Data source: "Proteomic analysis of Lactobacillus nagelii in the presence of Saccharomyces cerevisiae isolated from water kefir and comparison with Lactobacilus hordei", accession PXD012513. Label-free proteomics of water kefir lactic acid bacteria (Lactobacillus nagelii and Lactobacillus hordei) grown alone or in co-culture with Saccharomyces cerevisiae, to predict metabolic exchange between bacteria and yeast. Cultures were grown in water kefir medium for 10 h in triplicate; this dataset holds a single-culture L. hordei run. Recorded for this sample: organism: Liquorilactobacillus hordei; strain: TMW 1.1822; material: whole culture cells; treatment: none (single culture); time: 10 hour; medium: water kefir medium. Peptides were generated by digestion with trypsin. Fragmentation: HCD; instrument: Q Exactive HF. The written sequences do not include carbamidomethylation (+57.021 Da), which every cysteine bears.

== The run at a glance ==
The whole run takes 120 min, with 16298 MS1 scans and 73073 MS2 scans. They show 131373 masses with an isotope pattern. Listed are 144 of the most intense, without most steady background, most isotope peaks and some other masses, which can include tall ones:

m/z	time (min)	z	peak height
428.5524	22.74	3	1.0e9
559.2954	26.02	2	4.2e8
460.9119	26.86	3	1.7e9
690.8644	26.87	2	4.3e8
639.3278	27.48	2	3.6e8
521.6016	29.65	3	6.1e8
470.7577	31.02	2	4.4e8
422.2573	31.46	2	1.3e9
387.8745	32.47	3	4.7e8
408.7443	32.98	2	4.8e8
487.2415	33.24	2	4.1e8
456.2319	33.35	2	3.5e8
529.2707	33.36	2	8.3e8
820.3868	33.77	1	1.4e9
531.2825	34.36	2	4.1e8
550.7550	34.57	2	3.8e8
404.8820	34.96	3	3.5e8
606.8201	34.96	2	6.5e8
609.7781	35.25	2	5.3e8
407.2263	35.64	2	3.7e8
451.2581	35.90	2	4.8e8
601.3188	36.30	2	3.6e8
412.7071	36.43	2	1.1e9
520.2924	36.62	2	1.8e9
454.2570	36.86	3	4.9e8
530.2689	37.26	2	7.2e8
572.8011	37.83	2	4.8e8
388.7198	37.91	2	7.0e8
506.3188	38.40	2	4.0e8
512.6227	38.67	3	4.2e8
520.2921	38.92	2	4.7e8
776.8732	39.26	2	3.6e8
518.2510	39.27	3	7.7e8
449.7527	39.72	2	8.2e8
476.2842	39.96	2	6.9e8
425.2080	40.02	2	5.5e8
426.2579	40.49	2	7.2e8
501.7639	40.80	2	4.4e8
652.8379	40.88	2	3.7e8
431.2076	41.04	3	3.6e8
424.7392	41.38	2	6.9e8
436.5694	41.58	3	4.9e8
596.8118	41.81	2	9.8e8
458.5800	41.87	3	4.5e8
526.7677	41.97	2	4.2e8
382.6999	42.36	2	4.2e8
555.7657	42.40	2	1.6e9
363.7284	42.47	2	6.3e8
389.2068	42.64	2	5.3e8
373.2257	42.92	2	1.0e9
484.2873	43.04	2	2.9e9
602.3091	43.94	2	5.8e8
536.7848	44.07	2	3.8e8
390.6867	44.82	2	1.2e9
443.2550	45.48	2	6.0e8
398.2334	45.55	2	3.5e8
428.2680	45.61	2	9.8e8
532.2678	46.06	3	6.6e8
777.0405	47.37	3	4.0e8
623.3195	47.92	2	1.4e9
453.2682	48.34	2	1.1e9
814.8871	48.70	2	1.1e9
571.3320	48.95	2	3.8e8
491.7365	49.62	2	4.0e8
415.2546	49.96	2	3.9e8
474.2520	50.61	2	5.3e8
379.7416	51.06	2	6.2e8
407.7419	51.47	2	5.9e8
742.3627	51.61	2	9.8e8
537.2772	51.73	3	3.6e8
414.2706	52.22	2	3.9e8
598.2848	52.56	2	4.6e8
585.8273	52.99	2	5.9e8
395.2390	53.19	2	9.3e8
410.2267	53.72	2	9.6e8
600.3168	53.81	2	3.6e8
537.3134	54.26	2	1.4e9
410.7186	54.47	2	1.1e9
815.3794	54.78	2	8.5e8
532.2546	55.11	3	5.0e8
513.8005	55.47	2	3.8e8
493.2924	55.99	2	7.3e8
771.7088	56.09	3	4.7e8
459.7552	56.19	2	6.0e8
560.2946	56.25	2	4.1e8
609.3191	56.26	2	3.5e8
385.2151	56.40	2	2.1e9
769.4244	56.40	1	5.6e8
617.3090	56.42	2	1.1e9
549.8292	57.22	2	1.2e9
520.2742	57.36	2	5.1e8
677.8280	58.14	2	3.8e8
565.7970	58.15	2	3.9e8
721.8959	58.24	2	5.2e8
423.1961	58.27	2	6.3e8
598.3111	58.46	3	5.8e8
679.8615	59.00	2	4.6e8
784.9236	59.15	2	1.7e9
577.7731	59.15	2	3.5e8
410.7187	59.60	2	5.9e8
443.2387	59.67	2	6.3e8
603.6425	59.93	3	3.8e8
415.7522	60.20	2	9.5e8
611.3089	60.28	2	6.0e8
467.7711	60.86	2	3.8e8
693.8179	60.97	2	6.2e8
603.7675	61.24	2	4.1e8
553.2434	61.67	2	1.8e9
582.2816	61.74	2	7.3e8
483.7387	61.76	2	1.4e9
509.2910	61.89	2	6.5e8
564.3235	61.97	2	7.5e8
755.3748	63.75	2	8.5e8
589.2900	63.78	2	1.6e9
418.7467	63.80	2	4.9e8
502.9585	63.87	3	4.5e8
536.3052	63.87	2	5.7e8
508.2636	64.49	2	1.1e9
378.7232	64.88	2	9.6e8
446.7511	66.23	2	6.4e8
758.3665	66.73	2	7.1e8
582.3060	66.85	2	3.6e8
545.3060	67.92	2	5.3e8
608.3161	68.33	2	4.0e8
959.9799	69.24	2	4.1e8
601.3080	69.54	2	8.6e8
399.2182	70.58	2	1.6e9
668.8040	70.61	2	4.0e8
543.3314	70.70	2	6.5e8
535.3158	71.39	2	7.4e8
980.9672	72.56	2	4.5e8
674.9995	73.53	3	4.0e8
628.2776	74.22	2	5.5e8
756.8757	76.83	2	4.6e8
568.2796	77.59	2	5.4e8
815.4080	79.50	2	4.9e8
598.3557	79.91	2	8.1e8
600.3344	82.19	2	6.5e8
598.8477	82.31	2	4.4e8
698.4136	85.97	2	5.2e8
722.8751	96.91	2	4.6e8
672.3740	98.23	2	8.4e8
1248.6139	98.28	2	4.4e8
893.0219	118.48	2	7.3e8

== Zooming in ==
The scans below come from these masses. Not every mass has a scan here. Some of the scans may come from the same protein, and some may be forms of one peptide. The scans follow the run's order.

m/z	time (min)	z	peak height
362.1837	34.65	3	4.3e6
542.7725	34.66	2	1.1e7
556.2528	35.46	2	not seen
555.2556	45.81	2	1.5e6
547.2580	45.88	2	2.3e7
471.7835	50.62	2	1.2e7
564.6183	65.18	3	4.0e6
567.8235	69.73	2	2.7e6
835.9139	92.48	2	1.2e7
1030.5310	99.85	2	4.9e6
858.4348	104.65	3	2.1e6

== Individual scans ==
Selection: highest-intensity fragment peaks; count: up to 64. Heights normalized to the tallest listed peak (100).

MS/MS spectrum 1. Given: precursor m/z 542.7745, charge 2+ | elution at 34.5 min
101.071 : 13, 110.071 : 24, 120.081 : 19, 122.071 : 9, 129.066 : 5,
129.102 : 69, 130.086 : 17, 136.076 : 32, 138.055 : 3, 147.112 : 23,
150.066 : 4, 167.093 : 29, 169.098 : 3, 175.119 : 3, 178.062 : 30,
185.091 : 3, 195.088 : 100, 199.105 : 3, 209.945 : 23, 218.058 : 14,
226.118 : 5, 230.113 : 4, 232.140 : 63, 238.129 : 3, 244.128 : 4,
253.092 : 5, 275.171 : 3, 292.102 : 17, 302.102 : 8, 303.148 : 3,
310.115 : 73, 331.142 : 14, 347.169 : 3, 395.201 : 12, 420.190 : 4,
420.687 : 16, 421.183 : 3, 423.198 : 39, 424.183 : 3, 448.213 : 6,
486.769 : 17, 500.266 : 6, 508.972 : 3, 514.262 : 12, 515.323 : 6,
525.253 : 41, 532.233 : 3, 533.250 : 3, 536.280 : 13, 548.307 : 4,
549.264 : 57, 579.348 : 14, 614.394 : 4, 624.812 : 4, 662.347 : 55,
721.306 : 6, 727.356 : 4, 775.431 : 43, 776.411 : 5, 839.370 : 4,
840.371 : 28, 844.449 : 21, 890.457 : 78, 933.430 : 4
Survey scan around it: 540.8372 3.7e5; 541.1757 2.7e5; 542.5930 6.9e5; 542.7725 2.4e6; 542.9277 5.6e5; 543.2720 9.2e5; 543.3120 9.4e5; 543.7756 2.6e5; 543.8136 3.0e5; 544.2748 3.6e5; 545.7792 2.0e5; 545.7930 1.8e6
Putative peptide: GHDLITTDGR
Est. probability: 0.99
Protein: Peptidase T (pepT, A0A3Q8CYM1, Liquorilactobacillus hordei)
Matched peaks: 175.119 -> y1, 232.140 -> y2, 347.169 -> y3, 448.213 -> y4, 549.264 -> y5, 662.347 -> y6, 775.431 -> y7, 890.457 -> y8, 514.262 -> y9(2+), 195.088 -> b2, 310.115 -> b3, 423.198 -> b4, 536.280 -> b5, 532.233 -> y5-NH3, 292.102 -> b3-H2O, 167.093 -> a2, 395.201 -> a4, 253.092 -> HD internal, 110.071 -> immonium H

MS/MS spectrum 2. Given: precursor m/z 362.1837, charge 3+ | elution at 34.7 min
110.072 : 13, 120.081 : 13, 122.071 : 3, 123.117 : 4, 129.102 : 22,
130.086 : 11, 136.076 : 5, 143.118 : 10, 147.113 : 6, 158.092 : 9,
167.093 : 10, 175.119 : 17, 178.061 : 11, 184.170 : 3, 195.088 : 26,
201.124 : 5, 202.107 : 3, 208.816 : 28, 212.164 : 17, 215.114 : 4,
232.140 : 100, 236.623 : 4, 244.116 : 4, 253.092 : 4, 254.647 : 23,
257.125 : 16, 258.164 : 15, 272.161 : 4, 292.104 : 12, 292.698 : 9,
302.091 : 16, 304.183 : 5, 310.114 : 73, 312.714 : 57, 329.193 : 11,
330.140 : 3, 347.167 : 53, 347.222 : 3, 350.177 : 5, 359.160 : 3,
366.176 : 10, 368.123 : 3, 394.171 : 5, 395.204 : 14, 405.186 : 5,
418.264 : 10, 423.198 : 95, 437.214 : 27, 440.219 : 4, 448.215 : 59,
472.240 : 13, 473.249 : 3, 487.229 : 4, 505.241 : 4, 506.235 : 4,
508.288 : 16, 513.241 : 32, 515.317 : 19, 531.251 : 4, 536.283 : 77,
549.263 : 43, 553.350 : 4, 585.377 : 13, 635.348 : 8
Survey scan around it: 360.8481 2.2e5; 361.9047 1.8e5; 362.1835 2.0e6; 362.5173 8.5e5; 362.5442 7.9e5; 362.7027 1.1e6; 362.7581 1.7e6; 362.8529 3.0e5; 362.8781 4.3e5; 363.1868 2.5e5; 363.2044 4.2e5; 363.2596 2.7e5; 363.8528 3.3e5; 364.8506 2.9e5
Same neutral mass as scan 1, at another charge and at about the same time. Shared peaks include that scan's b3, b4, b5, y1, y2, y3, y4 and y5.
Putative peptide: GHDLITTDGR
Est. probability: 0.99
Protein: Peptidase T (pepT, A0A3Q8CYM1, Liquorilactobacillus hordei)
Matched peaks: 175.119 -> y1, 232.140 -> y2, 347.167 -> y3, 448.215 -> y4, 549.263 -> y5, 195.088 -> b2, 310.114 -> b3, 423.198 -> b4, 536.283 -> b5, 158.092 -> y1-NH3, 215.114 -> y2-NH3, 330.140 -> y3-NH3, 531.251 -> y5-H2O, 292.104 -> b3-H2O, 405.186 -> b4-H2O, 167.093 -> a2, 395.204 -> a4, 508.288 -> a5, 253.092 -> HD internal, 366.176 -> HDL internal, 110.072 -> immonium H

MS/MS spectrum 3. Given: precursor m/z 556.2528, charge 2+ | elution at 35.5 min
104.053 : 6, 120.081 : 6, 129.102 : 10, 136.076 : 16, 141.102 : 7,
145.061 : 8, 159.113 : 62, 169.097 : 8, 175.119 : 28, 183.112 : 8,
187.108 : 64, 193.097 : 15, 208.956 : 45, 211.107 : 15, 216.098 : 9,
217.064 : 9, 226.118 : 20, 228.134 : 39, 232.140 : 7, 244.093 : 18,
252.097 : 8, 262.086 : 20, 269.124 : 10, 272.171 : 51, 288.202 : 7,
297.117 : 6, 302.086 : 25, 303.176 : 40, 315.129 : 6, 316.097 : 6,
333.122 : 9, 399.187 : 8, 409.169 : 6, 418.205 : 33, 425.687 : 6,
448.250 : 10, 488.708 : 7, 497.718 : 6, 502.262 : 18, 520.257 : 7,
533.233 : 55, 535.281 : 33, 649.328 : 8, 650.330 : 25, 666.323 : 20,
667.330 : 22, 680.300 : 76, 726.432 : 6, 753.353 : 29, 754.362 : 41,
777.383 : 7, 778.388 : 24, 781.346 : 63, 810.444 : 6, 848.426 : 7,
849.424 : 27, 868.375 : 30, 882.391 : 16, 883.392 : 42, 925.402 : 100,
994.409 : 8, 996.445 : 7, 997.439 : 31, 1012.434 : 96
Putative peptide: M[Oxidation]NAQFTEPR at M+2
Est. probability: 0.70
Protein: Peptidase T (pepT, A0A3Q8CYM1, Liquorilactobacillus hordei), if the peptide is right
Matched peaks: 175.119 -> y1, 272.171 -> y2, 502.262 -> y4, 649.328 -> y5, 777.383 -> y6, 848.426 -> y7, 262.086 -> b2, 333.122 -> b3, 269.124 -> b3-CH4SO, 316.097 -> b3-NH3, 104.053 -> immonium M, 120.081 -> immonium F, 650.330 -> y5 M+1, 778.388 -> y6 M+1, 849.424 -> y7 M+1

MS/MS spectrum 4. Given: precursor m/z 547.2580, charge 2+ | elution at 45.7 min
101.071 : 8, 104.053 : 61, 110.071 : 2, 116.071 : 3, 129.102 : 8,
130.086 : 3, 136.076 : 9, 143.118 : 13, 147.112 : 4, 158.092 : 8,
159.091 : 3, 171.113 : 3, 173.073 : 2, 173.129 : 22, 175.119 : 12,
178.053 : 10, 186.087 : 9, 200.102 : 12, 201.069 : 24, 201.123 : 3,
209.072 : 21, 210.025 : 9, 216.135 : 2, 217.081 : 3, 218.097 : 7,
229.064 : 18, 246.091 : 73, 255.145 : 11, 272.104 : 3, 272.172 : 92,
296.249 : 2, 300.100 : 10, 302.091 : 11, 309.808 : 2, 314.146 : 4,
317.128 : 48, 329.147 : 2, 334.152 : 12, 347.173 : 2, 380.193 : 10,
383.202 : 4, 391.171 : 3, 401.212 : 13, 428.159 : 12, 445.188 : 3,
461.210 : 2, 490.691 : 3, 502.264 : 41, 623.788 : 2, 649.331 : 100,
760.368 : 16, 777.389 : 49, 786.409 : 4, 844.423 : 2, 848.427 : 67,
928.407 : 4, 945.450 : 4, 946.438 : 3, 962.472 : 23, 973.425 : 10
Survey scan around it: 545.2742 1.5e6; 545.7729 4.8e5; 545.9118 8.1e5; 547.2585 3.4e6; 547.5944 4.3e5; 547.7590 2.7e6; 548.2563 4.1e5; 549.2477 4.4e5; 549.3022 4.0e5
Putative peptide: MNAQFTEPR
Est. probability: 0.99
Protein: Peptidase T (pepT, A0A3Q8CYM1, Liquorilactobacillus hordei)
Matched peaks: 175.119 -> y1, 272.172 -> y2, 401.212 -> y3, 502.264 -> y4, 649.331 -> y5, 777.389 -> y6, 848.427 -> y7, 962.472 -> y8, 246.091 -> b2, 317.128 -> b3, 445.188 -> b4, 158.092 -> y1-NH3, 255.145 -> y2-NH3, 383.202 -> y3-H2O, 760.368 -> y6-NH3, 380.193 -> y6-H2O(2+), 945.450 -> y8-NH3, 229.064 -> b2-NH3, 300.100 -> b3-NH3, 428.159 -> b4-NH3, 218.097 -> a2, 186.087 -> NA internal, 200.102 -> AQ internal, 314.146 -> NAQ internal, 347.173 -> AQF internal, 101.071 -> immonium Q, 104.053 -> immonium M

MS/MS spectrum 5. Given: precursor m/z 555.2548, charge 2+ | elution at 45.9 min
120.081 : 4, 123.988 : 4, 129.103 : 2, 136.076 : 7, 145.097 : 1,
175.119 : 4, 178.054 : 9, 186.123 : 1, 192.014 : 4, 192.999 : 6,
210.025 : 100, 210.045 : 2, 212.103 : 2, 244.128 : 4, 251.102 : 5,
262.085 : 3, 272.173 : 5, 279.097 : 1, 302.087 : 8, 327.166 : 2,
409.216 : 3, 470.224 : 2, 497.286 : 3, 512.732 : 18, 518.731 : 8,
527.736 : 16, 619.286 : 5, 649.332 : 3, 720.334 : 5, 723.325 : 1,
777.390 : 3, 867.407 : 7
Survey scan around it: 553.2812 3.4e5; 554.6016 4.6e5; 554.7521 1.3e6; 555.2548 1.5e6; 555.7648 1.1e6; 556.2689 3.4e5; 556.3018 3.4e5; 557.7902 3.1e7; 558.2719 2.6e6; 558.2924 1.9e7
Compared with scan 4, this peptide measures about 15.99 Da heavier. The peaks in common include scan 4's y1, y2, y5 and y6. Moved by the same mass: scan 4's b2 to 262.085.
Putative peptide: M[Oxidation]NAQFTEPR
Est. probability: 0.90
Protein: Peptidase T (pepT, A0A3Q8CYM1, Liquorilactobacillus hordei)
Matched peaks: 175.119 -> y1, 272.173 -> y2, 649.332 -> y5, 777.390 -> y6, 262.085 -> b2, 120.081 -> immonium F

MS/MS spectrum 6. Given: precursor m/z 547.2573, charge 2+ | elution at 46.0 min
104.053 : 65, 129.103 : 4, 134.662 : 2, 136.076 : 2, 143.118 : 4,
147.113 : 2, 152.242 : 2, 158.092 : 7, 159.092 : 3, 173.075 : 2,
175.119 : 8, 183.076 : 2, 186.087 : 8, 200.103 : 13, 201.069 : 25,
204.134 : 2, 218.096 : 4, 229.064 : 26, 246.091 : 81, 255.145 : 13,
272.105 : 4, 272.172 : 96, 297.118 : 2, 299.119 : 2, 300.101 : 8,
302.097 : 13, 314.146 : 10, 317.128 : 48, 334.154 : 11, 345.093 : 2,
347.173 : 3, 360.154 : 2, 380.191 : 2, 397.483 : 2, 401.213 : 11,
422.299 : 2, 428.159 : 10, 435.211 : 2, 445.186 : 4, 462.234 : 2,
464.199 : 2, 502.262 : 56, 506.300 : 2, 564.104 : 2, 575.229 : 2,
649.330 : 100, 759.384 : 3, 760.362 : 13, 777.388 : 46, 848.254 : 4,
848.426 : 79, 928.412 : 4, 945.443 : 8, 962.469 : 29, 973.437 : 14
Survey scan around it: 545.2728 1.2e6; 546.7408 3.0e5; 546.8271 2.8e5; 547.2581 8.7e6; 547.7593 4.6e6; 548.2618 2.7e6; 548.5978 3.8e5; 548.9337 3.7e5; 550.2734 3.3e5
Same precursor as scan 4 and at about the same time. Recurring here: that scan's y1, y2, y3, y4, y5, y6, y7 and y8.
Putative peptide: MNAQFTEPR
Est. probability: 0.99
Protein: Peptidase T (pepT, A0A3Q8CYM1, Liquorilactobacillus hordei)
Matched peaks: 175.119 -> y1, 272.172 -> y2, 401.213 -> y3, 502.262 -> y4, 649.330 -> y5, 777.388 -> y6, 848.426 -> y7, 962.469 -> y8, 246.091 -> b2, 317.128 -> b3, 445.186 -> b4, 158.092 -> y1-NH3, 255.145 -> y2-NH3, 759.384 -> y6-H2O, 760.362 -> y6-NH3, 380.191 -> y6-H2O(2+), 945.443 -> y8-NH3, 229.064 -> b2-NH3, 299.119 -> b3-H2O, 300.101 -> b3-NH3, 428.159 -> b4-NH3, 575.229 -> b5-NH3, 218.096 -> a2, 186.087 -> NA internal, 200.103 -> AQ internal, 314.146 -> NAQ internal, 347.173 -> AQF internal, 104.053 -> immonium M

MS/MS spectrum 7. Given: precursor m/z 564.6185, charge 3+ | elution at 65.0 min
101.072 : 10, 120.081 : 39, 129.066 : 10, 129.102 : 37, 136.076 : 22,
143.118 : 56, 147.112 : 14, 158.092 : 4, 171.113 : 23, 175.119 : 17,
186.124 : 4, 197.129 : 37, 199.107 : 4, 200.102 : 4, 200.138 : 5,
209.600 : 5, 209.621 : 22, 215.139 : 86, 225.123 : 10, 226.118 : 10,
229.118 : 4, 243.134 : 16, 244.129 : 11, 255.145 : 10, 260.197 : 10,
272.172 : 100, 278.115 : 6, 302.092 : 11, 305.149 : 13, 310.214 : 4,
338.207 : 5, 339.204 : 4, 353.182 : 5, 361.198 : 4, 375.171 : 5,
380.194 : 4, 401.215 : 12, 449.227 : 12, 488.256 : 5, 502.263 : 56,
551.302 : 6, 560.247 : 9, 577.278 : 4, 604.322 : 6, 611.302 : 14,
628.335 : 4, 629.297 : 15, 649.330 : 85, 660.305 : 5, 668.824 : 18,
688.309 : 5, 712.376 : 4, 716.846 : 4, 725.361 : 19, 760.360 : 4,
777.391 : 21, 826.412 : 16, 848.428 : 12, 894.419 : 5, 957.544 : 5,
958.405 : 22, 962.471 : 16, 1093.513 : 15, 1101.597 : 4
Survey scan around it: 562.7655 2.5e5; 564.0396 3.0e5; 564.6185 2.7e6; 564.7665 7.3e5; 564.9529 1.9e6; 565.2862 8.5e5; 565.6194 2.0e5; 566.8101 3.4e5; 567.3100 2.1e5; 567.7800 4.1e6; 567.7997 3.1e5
Against scan 4, the neutral mass is about 598.33 Da heavier. The peaks in common include scan 4's y1, y2, y3, y4, y5, y6, y7 and y8.
Putative peptide: EIIDKMNAQFTEPR
Est. probability: 0.99
Protein: Peptidase T (pepT, A0A3Q8CYM1, Liquorilactobacillus hordei)
Matched peaks: 175.119 -> y1, 272.172 -> y2, 401.215 -> y3, 502.263 -> y4, 649.330 -> y5, 777.391 -> y6, 848.428 -> y7, 962.471 -> y8, 1093.513 -> y9, 611.302 -> y10(2+), 668.824 -> y11(2+), 725.361 -> y12(2+), 243.134 -> b2, 158.092 -> y1-NH3, 255.145 -> y2-NH3, 760.360 -> y6-NH3, 380.194 -> y6-H2O(2+), 660.305 -> y11-NH3(2+), 716.846 -> y12-NH3(2+), 225.123 -> b2-H2O, 338.207 -> b3-H2O, 712.376 -> b6-H2O, 826.412 -> b7-H2O, 449.227 -> b8-H2O(2+), 215.139 -> a2, 200.102 -> AQ internal, 229.118 -> ID internal, 244.129 -> DK internal, 375.171 -> DKM internal, 488.256 -> IDKM internal, 101.072 -> immonium Q, 120.081 -> immonium F

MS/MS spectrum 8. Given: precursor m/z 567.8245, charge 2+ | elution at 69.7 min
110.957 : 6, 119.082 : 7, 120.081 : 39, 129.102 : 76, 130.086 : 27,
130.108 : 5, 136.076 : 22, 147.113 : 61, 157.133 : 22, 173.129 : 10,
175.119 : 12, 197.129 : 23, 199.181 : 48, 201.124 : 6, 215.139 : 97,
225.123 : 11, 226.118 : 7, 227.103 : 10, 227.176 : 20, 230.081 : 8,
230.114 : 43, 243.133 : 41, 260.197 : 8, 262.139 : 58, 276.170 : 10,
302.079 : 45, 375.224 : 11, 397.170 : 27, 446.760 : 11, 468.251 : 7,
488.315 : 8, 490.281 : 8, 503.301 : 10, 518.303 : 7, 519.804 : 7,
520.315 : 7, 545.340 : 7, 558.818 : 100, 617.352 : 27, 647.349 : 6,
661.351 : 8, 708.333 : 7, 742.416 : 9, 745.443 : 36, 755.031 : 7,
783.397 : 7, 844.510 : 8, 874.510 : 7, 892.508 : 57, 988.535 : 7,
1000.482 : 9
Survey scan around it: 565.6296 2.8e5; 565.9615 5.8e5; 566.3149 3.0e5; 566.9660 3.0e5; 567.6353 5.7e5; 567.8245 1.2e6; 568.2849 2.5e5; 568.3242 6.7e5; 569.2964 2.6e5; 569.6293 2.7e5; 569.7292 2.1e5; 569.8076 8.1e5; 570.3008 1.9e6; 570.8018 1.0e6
Putative peptide: ELFKEIIDK
Est. probability: 0.99
Protein: Peptidase T (pepT, A0A3Q8CYM1, Liquorilactobacillus hordei)
Matched peaks: 147.113 -> y1, 262.139 -> y2, 375.224 -> y3, 488.315 -> y4, 617.352 -> y5, 745.443 -> y6, 892.508 -> y7, 446.760 -> y7(2+), 503.301 -> y8(2+), 243.133 -> b2, 518.303 -> b4, 647.349 -> b5, 988.535 -> b8, 129.102 -> y1-H2O, 130.086 -> y1-NH3, 874.510 -> y7-H2O, 225.123 -> b2-H2O, 742.416 -> b6-H2O, 215.139 -> a2, 558.818 -> precursor-H2O(2+), 199.181 -> II-CO internal, 227.176 -> II internal, 276.170 -> FK internal, 120.081 -> immonium F

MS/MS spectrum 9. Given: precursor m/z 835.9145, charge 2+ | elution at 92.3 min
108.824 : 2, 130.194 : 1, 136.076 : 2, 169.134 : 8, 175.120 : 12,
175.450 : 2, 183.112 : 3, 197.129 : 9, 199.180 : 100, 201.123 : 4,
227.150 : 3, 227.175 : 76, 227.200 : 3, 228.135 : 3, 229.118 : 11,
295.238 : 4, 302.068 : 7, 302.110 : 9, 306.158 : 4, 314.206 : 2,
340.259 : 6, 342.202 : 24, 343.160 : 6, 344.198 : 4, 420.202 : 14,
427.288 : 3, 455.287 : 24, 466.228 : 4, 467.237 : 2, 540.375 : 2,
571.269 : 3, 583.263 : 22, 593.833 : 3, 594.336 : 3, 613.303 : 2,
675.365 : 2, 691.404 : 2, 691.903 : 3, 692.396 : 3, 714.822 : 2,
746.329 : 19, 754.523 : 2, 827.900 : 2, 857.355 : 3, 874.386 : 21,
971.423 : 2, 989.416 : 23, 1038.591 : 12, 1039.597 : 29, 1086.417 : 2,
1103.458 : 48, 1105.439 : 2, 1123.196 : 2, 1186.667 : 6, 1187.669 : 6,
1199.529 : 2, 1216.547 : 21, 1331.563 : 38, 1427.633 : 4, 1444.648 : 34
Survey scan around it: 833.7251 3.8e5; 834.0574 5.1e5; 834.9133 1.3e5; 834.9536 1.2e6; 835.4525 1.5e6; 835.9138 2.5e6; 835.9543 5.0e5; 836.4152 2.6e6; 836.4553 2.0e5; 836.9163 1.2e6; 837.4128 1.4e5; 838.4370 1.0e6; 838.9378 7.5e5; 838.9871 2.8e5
Putative peptide: LILDLNDQYYNMR
Est. probability: 0.99
Protein: Peptidase T (pepT, A0A3Q8CYM1, Liquorilactobacillus hordei)
Matched peaks: 175.120 -> y1, 306.158 -> y2, 420.202 -> y3, 583.263 -> y4, 746.329 -> y5, 874.386 -> y6, 989.416 -> y7, 1103.458 -> y8, 1216.547 -> y9, 1331.563 -> y10, 1444.648 -> y11, 227.175 -> b2, 340.259 -> b3, 455.287 -> b4, 857.355 -> y6-NH3, 1086.417 -> y8-NH3, 1199.529 -> y9-NH3, 1427.633 -> y11-NH3, 199.180 -> a2, 427.288 -> a4, 201.123 -> LD-CO internal, 228.135 -> LN internal, 229.118 -> LD internal, 342.202 -> ILD internal, 343.160 -> DLN internal, 136.076 -> immonium Y

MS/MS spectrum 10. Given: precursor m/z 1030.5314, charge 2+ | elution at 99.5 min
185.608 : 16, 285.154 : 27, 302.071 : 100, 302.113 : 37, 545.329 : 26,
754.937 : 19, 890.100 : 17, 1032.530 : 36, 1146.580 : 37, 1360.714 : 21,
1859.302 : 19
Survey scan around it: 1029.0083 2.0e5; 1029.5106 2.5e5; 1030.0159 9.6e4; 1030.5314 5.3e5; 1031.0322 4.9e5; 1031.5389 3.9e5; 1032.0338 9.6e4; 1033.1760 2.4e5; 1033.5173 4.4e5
Putative peptide: LDEAGTLTLNPQDFPSLTK
Est. probability: 0.60
Protein: Peptidase T (pepT, A0A3Q8CYM1, Liquorilactobacillus hordei), if the peptide is right
Matched peaks: 545.329 -> y5, 1032.530 -> y9, 1146.580 -> y10, 1360.714 -> y12

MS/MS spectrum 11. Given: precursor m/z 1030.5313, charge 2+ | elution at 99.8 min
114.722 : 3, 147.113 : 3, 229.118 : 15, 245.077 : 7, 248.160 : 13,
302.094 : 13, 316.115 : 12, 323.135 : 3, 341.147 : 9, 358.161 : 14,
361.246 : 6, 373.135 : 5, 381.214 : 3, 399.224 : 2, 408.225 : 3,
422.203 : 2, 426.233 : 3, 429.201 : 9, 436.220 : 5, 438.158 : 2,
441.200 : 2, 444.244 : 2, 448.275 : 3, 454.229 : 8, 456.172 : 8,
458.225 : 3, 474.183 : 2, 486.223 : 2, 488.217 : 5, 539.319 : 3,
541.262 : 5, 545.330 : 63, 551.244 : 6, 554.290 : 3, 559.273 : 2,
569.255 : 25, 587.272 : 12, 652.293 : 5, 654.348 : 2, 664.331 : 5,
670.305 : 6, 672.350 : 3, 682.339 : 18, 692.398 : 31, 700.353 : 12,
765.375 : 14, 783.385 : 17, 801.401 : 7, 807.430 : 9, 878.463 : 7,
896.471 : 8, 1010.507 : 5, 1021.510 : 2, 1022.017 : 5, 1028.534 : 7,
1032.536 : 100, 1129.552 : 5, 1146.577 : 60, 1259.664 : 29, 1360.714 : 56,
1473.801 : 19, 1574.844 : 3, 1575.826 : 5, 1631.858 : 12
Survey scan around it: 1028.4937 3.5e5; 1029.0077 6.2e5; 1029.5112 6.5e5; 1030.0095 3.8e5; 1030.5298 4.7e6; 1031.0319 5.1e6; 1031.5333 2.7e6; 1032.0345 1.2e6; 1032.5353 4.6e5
Putative peptide: LDEAGTLTLNPQDFPSLTK
Est. probability: 0.99
Protein: Peptidase T (pepT, A0A3Q8CYM1, Liquorilactobacillus hordei)
Matched peaks: 147.113 -> y1, 248.160 -> y2, 361.246 -> y3, 448.275 -> y4, 545.330 -> y5, 692.398 -> y6, 807.430 -> y7, 1032.536 -> y9, 1146.577 -> y10, 1259.664 -> y11, 1360.714 -> y12, 1473.801 -> y13, 1574.844 -> y14, 1631.858 -> y15, 229.118 -> b2, 358.161 -> b3, 429.201 -> b4, 486.223 -> b5, 587.272 -> b6, 700.353 -> b7, 801.401 -> b8, 1028.534 -> b10, 1129.552 -> y10-NH3, 672.350 -> y12-NH3(2+), 569.255 -> b6-H2O, 682.339 -> b7-H2O, 783.385 -> b8-H2O, 896.471 -> b9-H2O, 1010.507 -> b10-H2O, 458.225 -> a5, 559.273 -> a6, 1022.017 -> precursor-NH3(2+), 245.077 -> DE internal, 316.115 -> DEA internal, 341.147 -> PQD internal, 373.135 -> DEAG internal, 399.224 -> PSLT internal, 426.233 -> TLNP internal, 488.217 -> PQDF internal

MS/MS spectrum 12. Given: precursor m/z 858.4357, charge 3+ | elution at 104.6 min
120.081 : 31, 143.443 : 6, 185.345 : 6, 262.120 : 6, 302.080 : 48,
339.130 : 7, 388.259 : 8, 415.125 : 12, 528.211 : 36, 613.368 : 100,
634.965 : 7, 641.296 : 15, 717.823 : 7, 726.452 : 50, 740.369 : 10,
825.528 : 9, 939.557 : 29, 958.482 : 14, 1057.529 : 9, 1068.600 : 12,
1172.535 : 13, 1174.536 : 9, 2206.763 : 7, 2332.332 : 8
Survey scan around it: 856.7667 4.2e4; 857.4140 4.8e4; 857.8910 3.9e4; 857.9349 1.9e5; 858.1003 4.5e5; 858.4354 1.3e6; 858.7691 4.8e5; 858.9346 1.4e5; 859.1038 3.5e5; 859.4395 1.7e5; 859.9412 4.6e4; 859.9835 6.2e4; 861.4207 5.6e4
Putative peptide: LGFIAHMDTADFNAENVLPQLQK at M+1
Est. probability: 0.85
Protein: Peptidase T (pepT, A0A3Q8CYM1, Liquorilactobacillus hordei)
Matched peaks: 388.259 -> y3, 613.368 -> y5, 726.452 -> y6, 825.528 -> y7, 939.557 -> y8, 1068.600 -> y9, 1057.529 -> b10, 1172.535 -> b11, 958.482 -> y17-H2O(2+), 262.120 -> FN internal, 120.081 -> immonium F

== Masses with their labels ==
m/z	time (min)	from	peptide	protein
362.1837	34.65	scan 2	GHDLITTDGR	pepT
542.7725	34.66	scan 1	GHDLITTDGR	pepT
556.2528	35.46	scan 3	M[Oxidation]NAQFTEPR at M+2 (uncertain)	pepT, if the peptide is right
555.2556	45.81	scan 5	M[Oxidation]NAQFTEPR	pepT
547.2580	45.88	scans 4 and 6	MNAQFTEPR	pepT
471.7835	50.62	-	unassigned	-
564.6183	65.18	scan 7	EIIDKMNAQFTEPR	pepT
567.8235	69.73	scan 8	ELFKEIIDK	pepT
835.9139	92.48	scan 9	LILDLNDQYYNMR	pepT
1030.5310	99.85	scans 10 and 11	LDEAGTLTLNPQDFPSLTK	pepT
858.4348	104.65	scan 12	LGFIAHMDTADFNAENVLPQLQK at M+1	pepT

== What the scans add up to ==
- Scans 1, 2, 4, 5, 6, 7, 8, 9, 11 and 12: 7 peptides of Peptidase T (pepT, A0A3Q8CYM1, Liquorilactobacillus hordei). These scans cover residues 78-100, 110-128, 131-140 and 299-329 of its 415 residues. Scans 3 and 10 may belong here too.